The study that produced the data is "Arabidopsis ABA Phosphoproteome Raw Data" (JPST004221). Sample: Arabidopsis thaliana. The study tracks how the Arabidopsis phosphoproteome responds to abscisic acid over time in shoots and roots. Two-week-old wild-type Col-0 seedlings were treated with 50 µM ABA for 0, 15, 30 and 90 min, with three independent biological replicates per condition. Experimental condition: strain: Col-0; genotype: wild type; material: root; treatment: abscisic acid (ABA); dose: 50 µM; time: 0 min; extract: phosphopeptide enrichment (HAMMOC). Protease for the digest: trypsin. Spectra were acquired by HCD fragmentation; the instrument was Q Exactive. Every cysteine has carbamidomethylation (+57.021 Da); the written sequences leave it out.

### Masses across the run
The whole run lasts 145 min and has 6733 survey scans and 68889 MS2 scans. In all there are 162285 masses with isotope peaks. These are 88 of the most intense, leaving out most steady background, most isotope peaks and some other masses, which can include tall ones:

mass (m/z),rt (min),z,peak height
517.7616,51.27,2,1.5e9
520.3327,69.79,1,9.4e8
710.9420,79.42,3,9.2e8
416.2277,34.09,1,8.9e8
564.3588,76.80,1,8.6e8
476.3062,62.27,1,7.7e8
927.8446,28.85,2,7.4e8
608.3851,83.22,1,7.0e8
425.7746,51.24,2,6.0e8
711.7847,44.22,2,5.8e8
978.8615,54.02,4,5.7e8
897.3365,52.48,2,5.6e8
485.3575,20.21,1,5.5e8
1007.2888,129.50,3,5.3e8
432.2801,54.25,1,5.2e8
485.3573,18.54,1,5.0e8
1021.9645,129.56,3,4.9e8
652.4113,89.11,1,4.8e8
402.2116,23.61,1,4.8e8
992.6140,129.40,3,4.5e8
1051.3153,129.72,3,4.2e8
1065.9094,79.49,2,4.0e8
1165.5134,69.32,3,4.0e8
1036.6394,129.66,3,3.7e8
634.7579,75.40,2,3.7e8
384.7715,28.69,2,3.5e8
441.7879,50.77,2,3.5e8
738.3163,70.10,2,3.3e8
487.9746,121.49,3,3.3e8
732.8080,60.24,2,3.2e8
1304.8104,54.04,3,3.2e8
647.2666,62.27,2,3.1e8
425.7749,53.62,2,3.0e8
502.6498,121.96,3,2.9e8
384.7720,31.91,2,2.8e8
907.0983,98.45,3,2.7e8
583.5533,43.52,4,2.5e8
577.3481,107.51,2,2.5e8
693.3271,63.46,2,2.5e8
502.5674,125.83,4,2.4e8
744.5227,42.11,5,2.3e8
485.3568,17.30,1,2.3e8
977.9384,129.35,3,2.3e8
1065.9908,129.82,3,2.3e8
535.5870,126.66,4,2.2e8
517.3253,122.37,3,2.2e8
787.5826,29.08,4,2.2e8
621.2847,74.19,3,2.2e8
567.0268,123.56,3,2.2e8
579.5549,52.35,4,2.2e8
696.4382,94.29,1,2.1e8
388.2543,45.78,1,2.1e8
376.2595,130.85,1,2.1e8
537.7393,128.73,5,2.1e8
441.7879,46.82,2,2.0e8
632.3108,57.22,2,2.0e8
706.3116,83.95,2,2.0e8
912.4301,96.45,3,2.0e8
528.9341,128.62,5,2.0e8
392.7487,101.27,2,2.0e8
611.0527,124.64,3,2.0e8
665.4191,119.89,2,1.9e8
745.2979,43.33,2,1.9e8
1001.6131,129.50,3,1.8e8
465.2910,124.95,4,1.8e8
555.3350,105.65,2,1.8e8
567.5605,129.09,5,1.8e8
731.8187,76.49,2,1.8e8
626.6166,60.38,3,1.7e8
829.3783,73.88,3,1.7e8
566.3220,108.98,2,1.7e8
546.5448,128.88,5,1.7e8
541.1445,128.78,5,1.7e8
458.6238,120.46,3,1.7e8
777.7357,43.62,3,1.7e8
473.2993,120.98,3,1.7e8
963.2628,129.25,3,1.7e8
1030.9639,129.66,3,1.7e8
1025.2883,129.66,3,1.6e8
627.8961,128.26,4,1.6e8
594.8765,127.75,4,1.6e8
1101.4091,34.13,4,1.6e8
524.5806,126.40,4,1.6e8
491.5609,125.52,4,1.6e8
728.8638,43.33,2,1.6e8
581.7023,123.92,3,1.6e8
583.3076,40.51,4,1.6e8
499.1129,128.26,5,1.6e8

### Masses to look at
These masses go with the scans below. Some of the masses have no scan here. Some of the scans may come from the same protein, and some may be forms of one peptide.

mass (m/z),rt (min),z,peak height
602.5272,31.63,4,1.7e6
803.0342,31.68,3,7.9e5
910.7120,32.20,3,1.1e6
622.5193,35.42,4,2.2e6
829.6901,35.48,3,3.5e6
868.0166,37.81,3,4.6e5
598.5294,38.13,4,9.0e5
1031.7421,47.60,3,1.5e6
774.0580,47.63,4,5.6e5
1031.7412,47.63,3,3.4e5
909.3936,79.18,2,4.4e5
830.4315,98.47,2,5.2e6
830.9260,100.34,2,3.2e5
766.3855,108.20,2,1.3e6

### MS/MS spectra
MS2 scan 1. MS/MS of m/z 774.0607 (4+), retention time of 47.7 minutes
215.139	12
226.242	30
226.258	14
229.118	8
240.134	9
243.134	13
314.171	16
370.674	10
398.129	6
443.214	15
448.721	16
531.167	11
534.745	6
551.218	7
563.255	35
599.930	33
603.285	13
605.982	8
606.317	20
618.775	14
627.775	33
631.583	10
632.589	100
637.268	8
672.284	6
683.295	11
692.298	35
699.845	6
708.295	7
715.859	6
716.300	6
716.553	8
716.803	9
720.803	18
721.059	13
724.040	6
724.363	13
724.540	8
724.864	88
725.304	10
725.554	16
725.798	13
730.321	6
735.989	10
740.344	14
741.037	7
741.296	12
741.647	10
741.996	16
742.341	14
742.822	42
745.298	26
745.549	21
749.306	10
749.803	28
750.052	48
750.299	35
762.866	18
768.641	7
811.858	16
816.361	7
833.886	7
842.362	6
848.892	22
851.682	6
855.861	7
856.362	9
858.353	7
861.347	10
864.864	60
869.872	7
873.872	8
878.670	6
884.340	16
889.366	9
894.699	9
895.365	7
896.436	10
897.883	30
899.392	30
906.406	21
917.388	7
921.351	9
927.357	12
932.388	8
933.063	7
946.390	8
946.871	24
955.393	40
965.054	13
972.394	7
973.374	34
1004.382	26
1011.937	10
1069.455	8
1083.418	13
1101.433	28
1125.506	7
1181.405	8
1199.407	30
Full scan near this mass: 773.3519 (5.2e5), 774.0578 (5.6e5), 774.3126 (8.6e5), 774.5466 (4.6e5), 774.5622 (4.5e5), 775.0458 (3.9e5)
Peptide matches:
#1 AEIEGGDGEDLDGDGS(ph)GS(ph)EEEKEERPVK, highly likely
Protein: SWIB complex BAF60b domain-containing protein (AN1_LOCUS13322, A0A654FAH3)
Ion assignments:
* 955.393 = y17-H3PO4²⁺
* 973.374 = b10
* 897.883 = y16-H3PO4²⁺
* 1004.382 = y17²⁺
* 946.871 = y16²⁺
* 884.340 = y24³⁺
* 314.171 = b3
* 811.858 = y14-H3PO4²⁺
* 443.214 = b4
* 965.054 = y26³⁺
* 927.357 = y25³⁺
* 1011.937 = y18-H3PO4²⁺
* 631.583 = y16³⁺
* 1069.455 = y19-H3PO4²⁺
* 858.353 = b9
* 724.040 = y26⁴⁺
* 699.845 = y12-H3PO4²⁺
* 672.284 = b7

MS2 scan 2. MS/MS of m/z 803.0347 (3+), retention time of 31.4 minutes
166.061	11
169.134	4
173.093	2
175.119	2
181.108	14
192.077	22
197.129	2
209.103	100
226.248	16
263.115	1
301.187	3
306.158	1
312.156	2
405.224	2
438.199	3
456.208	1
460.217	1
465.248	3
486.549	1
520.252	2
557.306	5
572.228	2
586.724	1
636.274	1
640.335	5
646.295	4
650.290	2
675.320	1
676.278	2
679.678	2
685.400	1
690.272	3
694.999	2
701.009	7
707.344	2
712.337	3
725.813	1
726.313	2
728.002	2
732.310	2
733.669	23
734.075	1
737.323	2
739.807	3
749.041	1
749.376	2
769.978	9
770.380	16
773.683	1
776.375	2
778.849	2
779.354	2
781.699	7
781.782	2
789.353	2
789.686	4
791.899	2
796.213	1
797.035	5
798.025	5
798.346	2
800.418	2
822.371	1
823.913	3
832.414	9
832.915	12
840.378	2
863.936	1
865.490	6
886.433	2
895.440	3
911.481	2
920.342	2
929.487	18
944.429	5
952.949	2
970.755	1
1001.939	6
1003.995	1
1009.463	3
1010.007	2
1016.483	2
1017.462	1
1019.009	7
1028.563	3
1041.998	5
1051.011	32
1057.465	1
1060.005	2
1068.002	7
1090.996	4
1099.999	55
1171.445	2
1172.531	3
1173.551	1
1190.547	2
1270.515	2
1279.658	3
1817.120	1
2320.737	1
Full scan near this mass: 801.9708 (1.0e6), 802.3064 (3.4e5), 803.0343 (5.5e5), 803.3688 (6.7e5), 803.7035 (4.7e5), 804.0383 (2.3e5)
Peptide matches:
#1 AHPVDGS(ph)PATDGGHVPM(ox)KPSPTR, almost certain
Protein: Sulfate transporter 1.2 (SULTR1;2, Q9MAX3)
Ion assignments:
* 209.103 = b2
* 1099.999 = y21²⁺
* 1051.011 = y21-H3PO4²⁺
* 733.669 = y21³⁺
* 929.487 = y8
* 770.380 = p-H3PO4³⁺
* 181.108 = a2
* 832.915 = y16²⁺ iso1
* 832.414 = y16²⁺
* 1068.002 = b22-H3PO4²⁺
* 781.699 = p-CH4SO³⁺
* 865.490 = y8-CH4SO
* 1001.939 = y19²⁺
* 944.429 = y18²⁺
* 640.335 = y12²⁺
* 797.035 = p-H2O³⁺
* 557.306 = y5
* 646.295 = b7-H3PO4
* 1090.996 = y21-H2O²⁺
* 169.134 = int PV-CO
* 739.807 = b15²⁺
* 1028.563 = y9
* 465.248 = y8²⁺
* 895.440 = y18-H3PO4²⁺
* 690.272 = b14²⁺
* 1279.658 = y12
* 779.354 = y22³⁺
* 952.949 = y19-H3PO4²⁺
* 175.119 = y1
* 911.481 = y8-H2O
* 405.224 = b4
* 312.156 = int PVD
* 800.418 = y16-CH4SO²⁺
* 520.252 = b5
* 173.093 = int AT
* 197.129 = int PV
* 306.158 = b3
* 1057.465 = b21-H2O²⁺
* 685.400 = y6

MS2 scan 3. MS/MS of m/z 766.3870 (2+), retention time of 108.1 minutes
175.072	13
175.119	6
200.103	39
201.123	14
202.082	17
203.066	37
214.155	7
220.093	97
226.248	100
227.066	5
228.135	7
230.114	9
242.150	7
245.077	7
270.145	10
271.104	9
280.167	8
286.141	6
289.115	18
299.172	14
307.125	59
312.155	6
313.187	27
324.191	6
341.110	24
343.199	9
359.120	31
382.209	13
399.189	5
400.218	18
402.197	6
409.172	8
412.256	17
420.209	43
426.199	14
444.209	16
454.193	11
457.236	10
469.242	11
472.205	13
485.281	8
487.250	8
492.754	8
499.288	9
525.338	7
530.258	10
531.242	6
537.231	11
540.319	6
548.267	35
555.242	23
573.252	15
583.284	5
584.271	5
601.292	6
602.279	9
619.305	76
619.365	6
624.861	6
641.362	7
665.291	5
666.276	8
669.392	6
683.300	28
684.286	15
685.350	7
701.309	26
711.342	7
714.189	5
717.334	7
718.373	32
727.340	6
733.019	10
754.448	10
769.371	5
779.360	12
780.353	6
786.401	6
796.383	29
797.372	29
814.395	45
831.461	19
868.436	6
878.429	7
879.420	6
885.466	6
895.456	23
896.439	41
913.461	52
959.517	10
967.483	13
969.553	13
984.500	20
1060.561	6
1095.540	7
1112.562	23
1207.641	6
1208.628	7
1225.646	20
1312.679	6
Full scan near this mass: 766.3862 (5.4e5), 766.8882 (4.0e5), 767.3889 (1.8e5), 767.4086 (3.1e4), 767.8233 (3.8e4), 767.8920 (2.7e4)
Peptide matches:
#1 EDNLTQLVAQLSSN, almost certain
Protein: Aminopeptidase M1 (APM1, Q8VZH2)
Ion assignments:
* 220.093 = y2
* 619.305 = y6
* 307.125 = y3
* 913.461 = b8
* 814.395 = b7
* 420.209 = y4
* 896.439 = b8-NH3
* 200.103 = int AQ
* 203.066 = y2-NH3
* 548.267 = y5
* 718.373 = y7
* 359.120 = b3
* 796.383 = b7-H2O
* 797.372 = b7-NH3
* 683.300 = b6-H2O
* 313.187 = int AQL
* 701.309 = b6
* 341.110 = b3-H2O
* 1112.562 = b10
* 895.456 = b8-H2O
* 555.242 = b5-H2O
* 1225.646 = b11
* 984.500 = b9
* 831.461 = y8
* 400.218 = int AQLS
* 289.115 = y3-H2O
* 412.256 = int QLVA
* 202.082 = y2-H2O
* 444.209 = a4
* 684.286 = b6-NH3
* 573.252 = b5
* 201.123 = int LS
* 299.172 = int VAQ
* 472.205 = b4
* 175.072 = int SS
* 454.193 = b4-H2O
* 530.258 = y5-H2O
* 959.517 = y9
* 343.199 = int LTQ
* 602.279 = y6-NH3
* 230.114 = int TQ
* 1095.540 = b10-NH3
* 242.150 = int QL
* 214.155 = int QL-CO
* 228.135 = int NL
* 245.077 = b2
* 1060.561 = y10
* 1207.641 = b11-H2O
* 531.242 = y5-NH3
* 786.401 = a7
* 402.197 = y4-H2O
* 1312.679 = b12
* 601.292 = y6-H2O
* 885.466 = a8
* 227.066 = b2-H2O

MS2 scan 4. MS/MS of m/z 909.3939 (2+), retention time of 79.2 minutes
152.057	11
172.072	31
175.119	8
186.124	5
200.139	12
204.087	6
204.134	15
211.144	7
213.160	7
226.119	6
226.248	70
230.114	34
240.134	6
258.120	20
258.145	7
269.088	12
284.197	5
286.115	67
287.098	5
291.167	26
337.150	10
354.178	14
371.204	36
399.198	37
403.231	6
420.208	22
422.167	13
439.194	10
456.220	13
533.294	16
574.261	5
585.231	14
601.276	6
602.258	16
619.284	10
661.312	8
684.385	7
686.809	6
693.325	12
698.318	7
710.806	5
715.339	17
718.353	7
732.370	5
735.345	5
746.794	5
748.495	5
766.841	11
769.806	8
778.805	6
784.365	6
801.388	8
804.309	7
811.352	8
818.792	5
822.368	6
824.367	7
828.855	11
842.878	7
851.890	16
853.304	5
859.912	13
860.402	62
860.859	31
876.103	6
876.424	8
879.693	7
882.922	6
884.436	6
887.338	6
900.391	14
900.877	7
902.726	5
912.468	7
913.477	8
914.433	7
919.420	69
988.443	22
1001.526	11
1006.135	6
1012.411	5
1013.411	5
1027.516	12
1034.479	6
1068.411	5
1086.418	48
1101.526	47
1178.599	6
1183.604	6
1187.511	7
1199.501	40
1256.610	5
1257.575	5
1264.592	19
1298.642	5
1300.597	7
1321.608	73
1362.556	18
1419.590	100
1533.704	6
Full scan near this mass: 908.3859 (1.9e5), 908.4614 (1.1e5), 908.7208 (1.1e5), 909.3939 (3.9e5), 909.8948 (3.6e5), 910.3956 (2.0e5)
Peptide matches:
#1 GNNIGYLS(ph)PECIESGK, almost certain
Protein: non-specific serine/threonine protein kinase (At1g52540, A0A178W473)
Ion assignments:
* 1419.590 = y12
* 1321.608 = y12-H3PO4
* 919.420 = y8
* 286.115 = b3
* 860.402 = p-H3PO4²⁺
* 1086.418 = y9
* 1101.526 = y10-H3PO4
* 1199.501 = y10
* 399.198 = b4
* 371.204 = a4
* 172.072 = b2
* 291.167 = y3
* 988.443 = y9-H3PO4
* 420.208 = y4
* 258.120 = a3
* 1264.592 = y11-H3PO4
* 1362.556 = y11
* 715.339 = b7-NH3
* 602.258 = b6-NH3
* 533.294 = y5
* 204.134 = y2
* 900.391 = p-H2O²⁺
* 456.220 = b5
* 269.088 = b3-NH3
* 693.325 = y6
* 766.841 = y13²⁺
* 439.194 = b5-NH3
* 619.284 = b6
* 801.388 = b8-H3PO4
* 661.312 = y12-H3PO4²⁺
* 1300.597 = b12-H3PO4
* 1187.511 = b11-H3PO4
* 900.877 = p-NH3²⁺
* 601.276 = b6-H2O
* 822.368 = y7
* 1068.411 = y9-H2O
* 186.124 = y2-H2O
* 732.370 = b7

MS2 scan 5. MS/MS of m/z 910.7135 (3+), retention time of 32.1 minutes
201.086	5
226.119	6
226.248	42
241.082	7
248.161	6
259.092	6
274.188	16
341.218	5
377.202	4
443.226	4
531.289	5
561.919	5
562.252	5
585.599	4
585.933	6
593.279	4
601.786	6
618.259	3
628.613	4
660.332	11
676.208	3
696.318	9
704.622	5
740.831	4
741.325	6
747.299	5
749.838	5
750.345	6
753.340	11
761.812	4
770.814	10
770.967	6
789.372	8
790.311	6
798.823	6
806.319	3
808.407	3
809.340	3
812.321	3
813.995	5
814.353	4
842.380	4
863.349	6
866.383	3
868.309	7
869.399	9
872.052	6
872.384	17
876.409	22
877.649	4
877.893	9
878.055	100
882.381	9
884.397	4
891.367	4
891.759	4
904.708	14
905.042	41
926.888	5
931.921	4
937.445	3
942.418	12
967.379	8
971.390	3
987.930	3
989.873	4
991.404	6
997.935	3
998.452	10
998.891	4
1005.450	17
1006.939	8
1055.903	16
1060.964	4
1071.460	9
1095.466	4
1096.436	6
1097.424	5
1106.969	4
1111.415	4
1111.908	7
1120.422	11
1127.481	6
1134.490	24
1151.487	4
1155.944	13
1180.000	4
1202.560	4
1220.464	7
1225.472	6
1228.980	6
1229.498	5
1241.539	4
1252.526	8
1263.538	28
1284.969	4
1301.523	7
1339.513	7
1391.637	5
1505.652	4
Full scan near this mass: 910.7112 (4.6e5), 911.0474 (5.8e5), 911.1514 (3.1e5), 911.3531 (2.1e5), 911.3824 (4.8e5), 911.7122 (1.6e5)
Peptide matches:
#1 KGEQS(ph)EEVEENKEEESEEQEVR, almost certain
Protein: SWIB complex BAF60b domain-containing protein (AN1_LOCUS13322, A0A654FAH3)
Ion assignments:
* 878.055 = p-H3PO4³⁺
* 905.042 = p-NH3³⁺
* 1263.538 = y10
* 1134.490 = y9
* 876.409 = y7
* 1005.450 = y8
* 274.188 = y2
* 904.708 = p-H2O³⁺
* 1155.944 = b19-NH3²⁺
* 753.340 = y12²⁺
* 660.332 = y5
* 998.452 = b9-H3PO4
* 696.318 = y11²⁺
* 882.381 = y14²⁺
* 869.399 = b8-H3PO4
* 967.379 = b8
* 789.372 = y6
* 1252.526 = y21-H3PO4²⁺
* 241.082 = int EE-H2O
* 1220.464 = b20-NH3²⁺
* 868.309 = b7
* 1339.513 = b11
* 1301.523 = y21²⁺
* 863.349 = b14²⁺
* 1127.481 = b10-H3PO4
* 750.345 = b13-H3PO4²⁺ iso1
* 1225.472 = b10
* 1228.980 = b20²⁺
* 798.823 = b13²⁺
* 259.092 = int EE
* 790.311 = b13-NH3²⁺
* 749.838 = b13-H3PO4²⁺
* 531.289 = y4
* 1391.637 = y11
* 1060.964 = y17²⁺
* 1241.539 = b11-H3PO4
* 931.921 = y15²⁺
* 1180.000 = b20-H3PO4²⁺
* 443.226 = b4
* 814.353 = b14-H3PO4²⁺
* 1095.466 = y18-H3PO4²⁺
* 809.340 = y13-NH3²⁺
* 971.390 = b16²⁺
* 987.930 = y16-NH3²⁺

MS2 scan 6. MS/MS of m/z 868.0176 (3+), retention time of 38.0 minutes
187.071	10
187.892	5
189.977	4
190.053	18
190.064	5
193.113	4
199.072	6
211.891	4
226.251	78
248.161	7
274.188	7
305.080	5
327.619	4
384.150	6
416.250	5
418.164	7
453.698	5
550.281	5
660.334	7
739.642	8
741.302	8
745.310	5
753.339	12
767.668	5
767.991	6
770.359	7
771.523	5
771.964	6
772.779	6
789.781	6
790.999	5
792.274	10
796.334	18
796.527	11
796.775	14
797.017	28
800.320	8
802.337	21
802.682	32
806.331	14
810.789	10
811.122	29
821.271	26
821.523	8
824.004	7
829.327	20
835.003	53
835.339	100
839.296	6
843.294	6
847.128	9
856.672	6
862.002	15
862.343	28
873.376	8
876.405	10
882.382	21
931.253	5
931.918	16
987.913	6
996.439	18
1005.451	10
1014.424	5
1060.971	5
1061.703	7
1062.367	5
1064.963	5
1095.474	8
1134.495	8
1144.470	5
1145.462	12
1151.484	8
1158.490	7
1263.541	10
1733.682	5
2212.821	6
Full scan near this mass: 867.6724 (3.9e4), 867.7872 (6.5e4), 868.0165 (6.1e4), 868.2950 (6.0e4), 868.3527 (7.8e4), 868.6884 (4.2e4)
Against scan 5, this peptide measures about 128.09 Da lighter. The peaks in common include that scan's y7, y8, y9, y10, y12²⁺, y14²⁺, y15²⁺ and y17²⁺. Moved by the same mass: scan 5's b8 to 839.296 (b7 here).
Peptide matches:
#1 GEQS(ph)EEVEENKEEESEEQEVR, almost certain
Protein: SWIB complex BAF60b domain-containing protein (AN1_LOCUS13322, A0A654FAH3)
Ion assignments:
* 862.343 = p-NH3³⁺
* 821.271 = b7-H2O
* 882.382 = y14²⁺
* 996.439 = y16²⁺
* 931.918 = y15²⁺
* 862.002 = p-H2O³⁺
* 753.339 = y12²⁺
* 187.071 = b2
* 1005.451 = y8
* 1263.541 = y10
* 876.405 = y7
* 1134.495 = y9
* 741.302 = b7-H3PO4
* 1095.474 = y18-H3PO4²⁺
* 873.376 = y14-H2O²⁺
* 660.334 = y5
* 274.188 = y2
* 384.150 = b4-H3PO4
* 987.913 = y16-NH3²⁺
* 839.296 = b7
* 1060.971 = y17²⁺
* 1144.470 = y18²⁺
* 193.113 = y3-H2O²⁺

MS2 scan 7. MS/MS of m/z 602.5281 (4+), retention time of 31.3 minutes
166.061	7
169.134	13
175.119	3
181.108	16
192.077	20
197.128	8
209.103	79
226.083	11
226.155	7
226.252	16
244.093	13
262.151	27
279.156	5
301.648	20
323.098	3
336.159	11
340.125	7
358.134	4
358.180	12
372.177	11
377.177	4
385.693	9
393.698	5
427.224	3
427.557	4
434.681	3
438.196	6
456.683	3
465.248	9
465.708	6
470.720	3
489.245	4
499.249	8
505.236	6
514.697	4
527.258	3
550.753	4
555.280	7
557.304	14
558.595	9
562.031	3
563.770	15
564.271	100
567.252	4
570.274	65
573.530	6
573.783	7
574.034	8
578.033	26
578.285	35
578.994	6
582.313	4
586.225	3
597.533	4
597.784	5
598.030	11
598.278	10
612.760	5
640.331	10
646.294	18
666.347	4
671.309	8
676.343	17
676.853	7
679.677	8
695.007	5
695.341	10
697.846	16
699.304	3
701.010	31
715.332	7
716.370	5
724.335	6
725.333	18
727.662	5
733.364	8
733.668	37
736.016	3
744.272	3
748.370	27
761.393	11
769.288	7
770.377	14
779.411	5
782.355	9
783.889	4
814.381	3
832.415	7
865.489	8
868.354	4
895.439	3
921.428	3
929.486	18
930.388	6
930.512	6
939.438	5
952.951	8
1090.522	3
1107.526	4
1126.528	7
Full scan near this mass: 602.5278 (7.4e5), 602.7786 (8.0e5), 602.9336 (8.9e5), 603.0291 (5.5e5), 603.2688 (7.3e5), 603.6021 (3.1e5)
The same neutral mass as scan 2, in a different charge state and at about the same time. Shared peaks include scan 2's b2, y1, y5, y8, y8²⁺, y12²⁺, y16²⁺ and y21³⁺.
Peptide matches:
#1 AHPVDGS(ph)PATDGGHVPM(ox)KPSPTR, almost certain
Protein: Sulfate transporter 1.2 (SULTR1;2, Q9MAX3)
Ion assignments:
* 209.103 = b2
* 733.668 = y21³⁺
* 578.285 = p-H3PO4⁴⁺ iso1
* 748.370 = y14²⁺
* 578.033 = p-H3PO4⁴⁺
* 646.294 = b7-H3PO4
* 929.486 = y8
* 181.108 = a2
* 697.846 = y13²⁺
* 557.304 = y5
* 598.030 = p-H2O⁴⁺
* 372.177 = b8-H3PO4²⁺
* 598.278 = p-H2O⁴⁺ iso1
* 640.331 = y12²⁺
* 465.248 = y8²⁺
* 499.249 = y14³⁺
* 952.951 = y19-H3PO4²⁺
* 865.489 = y8-CH4SO
* 555.280 = y16³⁺
* 832.415 = y16²⁺
* 716.370 = y14-CH4SO²⁺
* 279.156 = y5²⁺
* 427.557 = y12³⁺ iso1
* 783.889 = y15²⁺
* 895.439 = y18-H3PO4²⁺
* 175.119 = y1
* 814.381 = b9-H3PO4
* 456.683 = b9²⁺
* 744.272 = b7
* 427.224 = y12³⁺

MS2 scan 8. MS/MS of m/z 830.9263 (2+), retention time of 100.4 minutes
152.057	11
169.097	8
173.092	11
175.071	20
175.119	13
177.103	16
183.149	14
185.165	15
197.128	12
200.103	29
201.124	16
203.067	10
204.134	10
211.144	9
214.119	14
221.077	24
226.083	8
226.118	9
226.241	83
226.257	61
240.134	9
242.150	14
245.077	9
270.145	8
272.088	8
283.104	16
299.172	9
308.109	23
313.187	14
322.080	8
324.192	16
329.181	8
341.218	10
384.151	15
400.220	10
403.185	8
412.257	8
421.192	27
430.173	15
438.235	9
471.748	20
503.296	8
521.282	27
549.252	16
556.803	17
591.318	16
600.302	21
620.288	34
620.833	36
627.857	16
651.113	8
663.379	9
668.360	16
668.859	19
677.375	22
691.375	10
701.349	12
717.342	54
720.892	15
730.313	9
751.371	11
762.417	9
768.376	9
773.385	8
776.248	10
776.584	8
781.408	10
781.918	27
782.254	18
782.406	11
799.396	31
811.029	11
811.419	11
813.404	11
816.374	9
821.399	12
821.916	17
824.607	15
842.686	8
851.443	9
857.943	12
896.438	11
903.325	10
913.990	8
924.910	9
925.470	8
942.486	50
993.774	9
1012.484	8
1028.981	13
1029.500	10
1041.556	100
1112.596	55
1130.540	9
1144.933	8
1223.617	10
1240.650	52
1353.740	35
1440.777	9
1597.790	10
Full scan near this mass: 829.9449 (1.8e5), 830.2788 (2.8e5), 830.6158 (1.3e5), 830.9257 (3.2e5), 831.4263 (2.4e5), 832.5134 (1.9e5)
Peptide matches:
#1 KEDNLTQLVAQLSSN(deam), almost certain
Protein: Aminopeptidase M1 (APM1, Q8VZH2)
Ion assignments:
* 1041.556 = b9
* 1112.596 = b10
* 1240.650 = b11
* 942.486 = b8
* 620.833 = b11²⁺
* 1353.740 = b12
* 620.288 = y6
* 200.103 = int AQ
* 421.192 = y4
* 521.282 = b9²⁺
* 221.077 = y2
* 308.109 = y3
* 677.375 = b12²⁺
* 600.302 = b5
* 175.071 = int SS
* 471.748 = b8²⁺
* 668.859 = b12-NH3²⁺
* 821.916 = p-H2O²⁺
* 556.803 = b10²⁺
* 201.124 = int LS
* 668.360 = b12-H2O²⁺
* 549.252 = y5
* 720.892 = b13²⁺
* 242.150 = int QL
* 313.187 = int AQL
* 701.349 = b6
* 203.067 = y2-H2O
* 400.220 = int AQLS
* 1223.617 = b11-NH3
* 341.218 = int QLV
* 240.134 = b2-H2O
* 1440.777 = b13
* 299.172 = int VAQ
* 245.077 = int ED
* 412.257 = int QLVA
* 403.185 = y4-H2O
* 925.470 = b8-NH3
* 329.181 = int NLT

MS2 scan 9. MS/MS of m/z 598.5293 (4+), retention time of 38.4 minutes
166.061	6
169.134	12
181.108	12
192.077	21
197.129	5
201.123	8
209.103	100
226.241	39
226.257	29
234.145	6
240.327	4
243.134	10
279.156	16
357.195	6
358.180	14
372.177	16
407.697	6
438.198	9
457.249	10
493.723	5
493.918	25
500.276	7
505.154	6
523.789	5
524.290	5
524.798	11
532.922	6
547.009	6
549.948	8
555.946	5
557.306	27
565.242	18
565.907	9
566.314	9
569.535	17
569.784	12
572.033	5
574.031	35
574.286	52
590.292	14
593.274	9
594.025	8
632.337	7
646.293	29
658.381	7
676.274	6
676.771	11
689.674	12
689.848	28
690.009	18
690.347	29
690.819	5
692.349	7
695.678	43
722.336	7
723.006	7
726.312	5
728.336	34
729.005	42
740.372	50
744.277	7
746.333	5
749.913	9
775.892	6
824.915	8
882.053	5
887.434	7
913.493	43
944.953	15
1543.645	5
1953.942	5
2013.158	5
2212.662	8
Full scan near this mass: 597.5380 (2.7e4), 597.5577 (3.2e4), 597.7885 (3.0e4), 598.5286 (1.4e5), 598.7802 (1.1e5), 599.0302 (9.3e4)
Compared with scan 2, the neutral mass is about 15.99 Da lighter. Recurring here: scan 2's b2 and y5. Moved by the same mass, divided by the ion's charge: that scan's y8 to 913.493, y8²⁺ to 457.249, y12²⁺ to 632.337, y21³⁺ to 728.336.
Peptide matches:
#1 AHPVDGS(ph)PATDGGHVPMKPSPTR, highly likely
Protein: Sulfate transporter 1.2 (SULTR1;2, Q9MAX3)
Ion assignments:
* 209.103 = b2
* 574.286 = p-H3PO4⁴⁺ iso1
* 740.372 = y14²⁺
* 913.493 = y8
* 574.031 = p-H3PO4⁴⁺
* 728.336 = y21³⁺
* 646.293 = b7-H3PO4
* 690.347 = y13²⁺ iso1
* 689.848 = y13²⁺
* 557.306 = y5
* 493.918 = y14³⁺
* 372.177 = b8-H3PO4²⁺
* 279.156 = y5²⁺
* 944.953 = y19-H3PO4²⁺
* 169.134 = int PV-CO
* 181.108 = a2
* 457.249 = y8²⁺
* 566.314 = y10-H2O²⁺
* 594.025 = p-H2O⁴⁺
* 549.948 = y16³⁺
* 632.337 = y12²⁺
* 744.277 = b7
* 887.434 = y18-H3PO4²⁺
* 775.892 = y15²⁺
* 407.697 = b9-H3PO4²⁺
* 357.195 = int PMK
* 197.129 = int PV
* 690.819 = b15-H3PO4²⁺

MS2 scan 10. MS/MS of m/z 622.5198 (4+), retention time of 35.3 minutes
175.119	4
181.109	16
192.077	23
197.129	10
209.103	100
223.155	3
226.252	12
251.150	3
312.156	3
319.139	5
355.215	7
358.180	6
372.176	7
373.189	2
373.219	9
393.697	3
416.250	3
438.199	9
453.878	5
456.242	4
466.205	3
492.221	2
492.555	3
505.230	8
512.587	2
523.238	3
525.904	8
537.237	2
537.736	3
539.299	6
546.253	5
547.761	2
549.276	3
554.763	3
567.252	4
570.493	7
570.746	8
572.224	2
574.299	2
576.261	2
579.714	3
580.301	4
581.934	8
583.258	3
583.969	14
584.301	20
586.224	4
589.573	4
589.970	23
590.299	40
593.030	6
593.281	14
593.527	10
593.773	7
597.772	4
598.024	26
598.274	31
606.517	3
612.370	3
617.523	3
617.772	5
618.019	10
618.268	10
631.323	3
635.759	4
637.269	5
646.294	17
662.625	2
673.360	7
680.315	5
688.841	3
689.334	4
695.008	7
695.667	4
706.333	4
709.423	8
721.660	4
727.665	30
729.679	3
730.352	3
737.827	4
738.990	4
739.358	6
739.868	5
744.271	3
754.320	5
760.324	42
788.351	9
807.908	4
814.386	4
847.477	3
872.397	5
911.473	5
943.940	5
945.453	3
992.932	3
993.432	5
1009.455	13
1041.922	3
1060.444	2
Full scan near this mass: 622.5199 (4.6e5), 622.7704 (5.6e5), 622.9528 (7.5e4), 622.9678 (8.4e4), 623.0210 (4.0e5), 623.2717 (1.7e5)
Compared with scan 7, the neutral mass is about 79.97 Da heavier. Shared peaks include that scan's b2, b7 and y1. Moved by the same mass, divided by the ion's charge: scan 7's y5 to 637.269, y5²⁺ to 319.139, y8 to 1009.455, y8²⁺ to 505.230, y12²⁺ to 680.315.
Peptide matches:
#1 AHPVDGS(ph)PATDGGHVPM(ox)KPS(ph)PTR, almost certain
Protein: Sulfate transporter 1.2 (SULTR1;2, Q9MAX3)
Ion assignments:
* 209.103 = b2
* 760.324 = y21³⁺
* 598.274 = p-H3PO4⁴⁺ iso1
* 598.024 = p-H3PO4⁴⁺
* 646.294 = b7-H3PO4
* 181.109 = a2
* 1009.455 = y8
* 618.268 = p-H2O⁴⁺ iso1
* 618.019 = p-H2O⁴⁺
* 197.129 = int PV
* 788.351 = y14²⁺
* 373.219 = y3
* 505.230 = y8²⁺
* 570.746 = y21⁴⁺ iso1
* 581.934 = y16³⁺
* 525.904 = y14³⁺
* 570.493 = y21⁴⁺
* 372.176 = b8-H3PO4²⁺
* 539.299 = y5-H3PO4
* 637.269 = y5
* 453.878 = y12³⁺
* 911.473 = y8-H3PO4
* 993.432 = y19-H3PO4²⁺ iso1
* 680.315 = y12²⁺
* 872.397 = y16²⁺
* 319.139 = y5²⁺
* 546.253 = y9-NH3²⁺
* 814.386 = b9-H3PO4
* 737.827 = y13²⁺
* 456.242 = y8-H3PO4²⁺
* 175.119 = y1
* 1041.922 = y19²⁺
* 945.453 = y8-CH4SO
* 992.932 = y19-H3PO4²⁺
* 312.156 = int PVD
* 688.841 = y13-H3PO4²⁺
* 606.517 = p-CH4SO⁴⁺
* 744.271 = b7
* 554.763 = y9²⁺
* 631.323 = y12-H3PO4²⁺
* 492.555 = y13³⁺ iso1
* 492.221 = y13³⁺
* 373.189 = int PM(ox)K
* 574.299 = y10-H3PO4²⁺

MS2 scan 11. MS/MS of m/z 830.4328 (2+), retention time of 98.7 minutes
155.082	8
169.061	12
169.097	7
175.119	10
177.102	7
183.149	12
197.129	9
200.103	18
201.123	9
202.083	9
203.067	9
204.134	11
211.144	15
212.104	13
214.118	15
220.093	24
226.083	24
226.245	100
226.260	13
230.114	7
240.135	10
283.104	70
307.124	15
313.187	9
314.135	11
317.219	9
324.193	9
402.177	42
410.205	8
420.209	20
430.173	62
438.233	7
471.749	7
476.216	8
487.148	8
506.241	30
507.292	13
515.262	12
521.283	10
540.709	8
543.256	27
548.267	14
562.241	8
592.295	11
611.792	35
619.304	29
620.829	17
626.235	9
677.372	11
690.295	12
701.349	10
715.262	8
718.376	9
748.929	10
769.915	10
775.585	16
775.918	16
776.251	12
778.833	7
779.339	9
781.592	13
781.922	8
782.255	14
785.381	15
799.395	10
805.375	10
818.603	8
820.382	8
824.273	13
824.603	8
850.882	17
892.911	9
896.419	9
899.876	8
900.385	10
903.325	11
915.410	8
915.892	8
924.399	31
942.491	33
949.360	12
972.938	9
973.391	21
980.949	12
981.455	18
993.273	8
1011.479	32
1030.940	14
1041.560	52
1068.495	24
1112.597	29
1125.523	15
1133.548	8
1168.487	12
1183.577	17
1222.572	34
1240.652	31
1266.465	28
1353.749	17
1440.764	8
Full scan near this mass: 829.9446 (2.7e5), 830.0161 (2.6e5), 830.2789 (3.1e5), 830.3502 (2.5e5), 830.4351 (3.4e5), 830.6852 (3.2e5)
Relative to scan 8, the neutral mass is about 0.99 Da lighter. Recurring here: that scan's b9, b9²⁺, b10, b11, b11²⁺, b12, b12²⁺ and b13. Shifted by that mass: that scan's y2 to 220.093, y3 to 307.124, y4 to 420.209, y5 to 548.267, y6 to 619.304.
Peptide matches:
#1 KEDNLTQLVAQLSSN, almost certain
Protein: Aminopeptidase M1 (APM1, Q8VZH2)
Ion assignments:
* 1041.560 = b9
* 942.491 = b8
* 1240.652 = b11
* 1112.597 = b10
* 619.304 = y6
* 220.093 = y2
* 420.209 = y4
* 1353.749 = b12
* 620.829 = b11²⁺
* 307.124 = y3
* 548.267 = y5
* 677.372 = b12²⁺
* 701.349 = b6
* 240.135 = b2-H2O
* 521.283 = b9²⁺
* 313.187 = int AQL
* 202.083 = y2-H2O
* 203.067 = y2-NH3
* 718.376 = y7
* 1440.764 = b13
* 471.749 = b8²⁺

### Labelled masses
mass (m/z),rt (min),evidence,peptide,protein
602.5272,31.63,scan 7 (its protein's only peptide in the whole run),AHPVDGS(ph)PATDGGHVPM(ox)KPSPTR,SULTR1;2 (rests on one peptide)
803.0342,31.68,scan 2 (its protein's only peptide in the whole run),AHPVDGS(ph)PATDGGHVPM(ox)KPSPTR,SULTR1;2 (rests on one peptide)
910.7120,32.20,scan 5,KGEQS(ph)EEVEENKEEESEEQEVR,SWIB complex BAF60b domain-containing protein (A0A654FAH3)
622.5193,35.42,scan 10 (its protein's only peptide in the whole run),AHPVDGS(ph)PATDGGHVPM(ox)KPS(ph)PTR,SULTR1;2 (rests on one peptide)
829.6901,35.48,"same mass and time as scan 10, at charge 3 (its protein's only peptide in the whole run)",AHPVDGS(ph)PATDGGHVPM(ox)KPS(ph)PTR,SULTR1;2 (rests on one peptide)
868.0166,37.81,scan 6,GEQS(ph)EEVEENKEEESEEQEVR,SWIB complex BAF60b domain-containing protein (A0A654FAH3)
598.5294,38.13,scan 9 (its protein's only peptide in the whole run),AHPVDGS(ph)PATDGGHVPMKPSPTR,SULTR1;2 (rests on one peptide)
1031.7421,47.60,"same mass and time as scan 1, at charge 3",AEIEGGDGEDLDGDGS(ph)GS(ph)EEEKEERPVK,SWIB complex BAF60b domain-containing protein (A0A654FAH3)
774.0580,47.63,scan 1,AEIEGGDGEDLDGDGS(ph)GS(ph)EEEKEERPVK,SWIB complex BAF60b domain-containing protein (A0A654FAH3)
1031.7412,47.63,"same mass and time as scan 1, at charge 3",AEIEGGDGEDLDGDGS(ph)GS(ph)EEEKEERPVK,SWIB complex BAF60b domain-containing protein (A0A654FAH3)
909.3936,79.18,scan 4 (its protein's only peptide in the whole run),GNNIGYLS(ph)PECIESGK,non-specific serine/threonine protein kinase (A0A178W473) (rests on one peptide)
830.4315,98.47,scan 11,KEDNLTQLVAQLSSN,APM1
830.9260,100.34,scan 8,KEDNLTQLVAQLSSN(deam),APM1
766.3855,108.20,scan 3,EDNLTQLVAQLSSN,APM1

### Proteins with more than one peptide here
- Scans 1, 5 and 6: 3 peptides of SWIB complex BAF60b domain-containing protein (AN1_LOCUS13322, A0A654FAH3). These scans cover residues 82-109 and 219-240 of its 465 residues.
- Scans 3, 8 and 11: 2 peptides of Aminopeptidase M1 (APM1, Q8VZH2). These scans cover residues 865-879 of its 879 residues.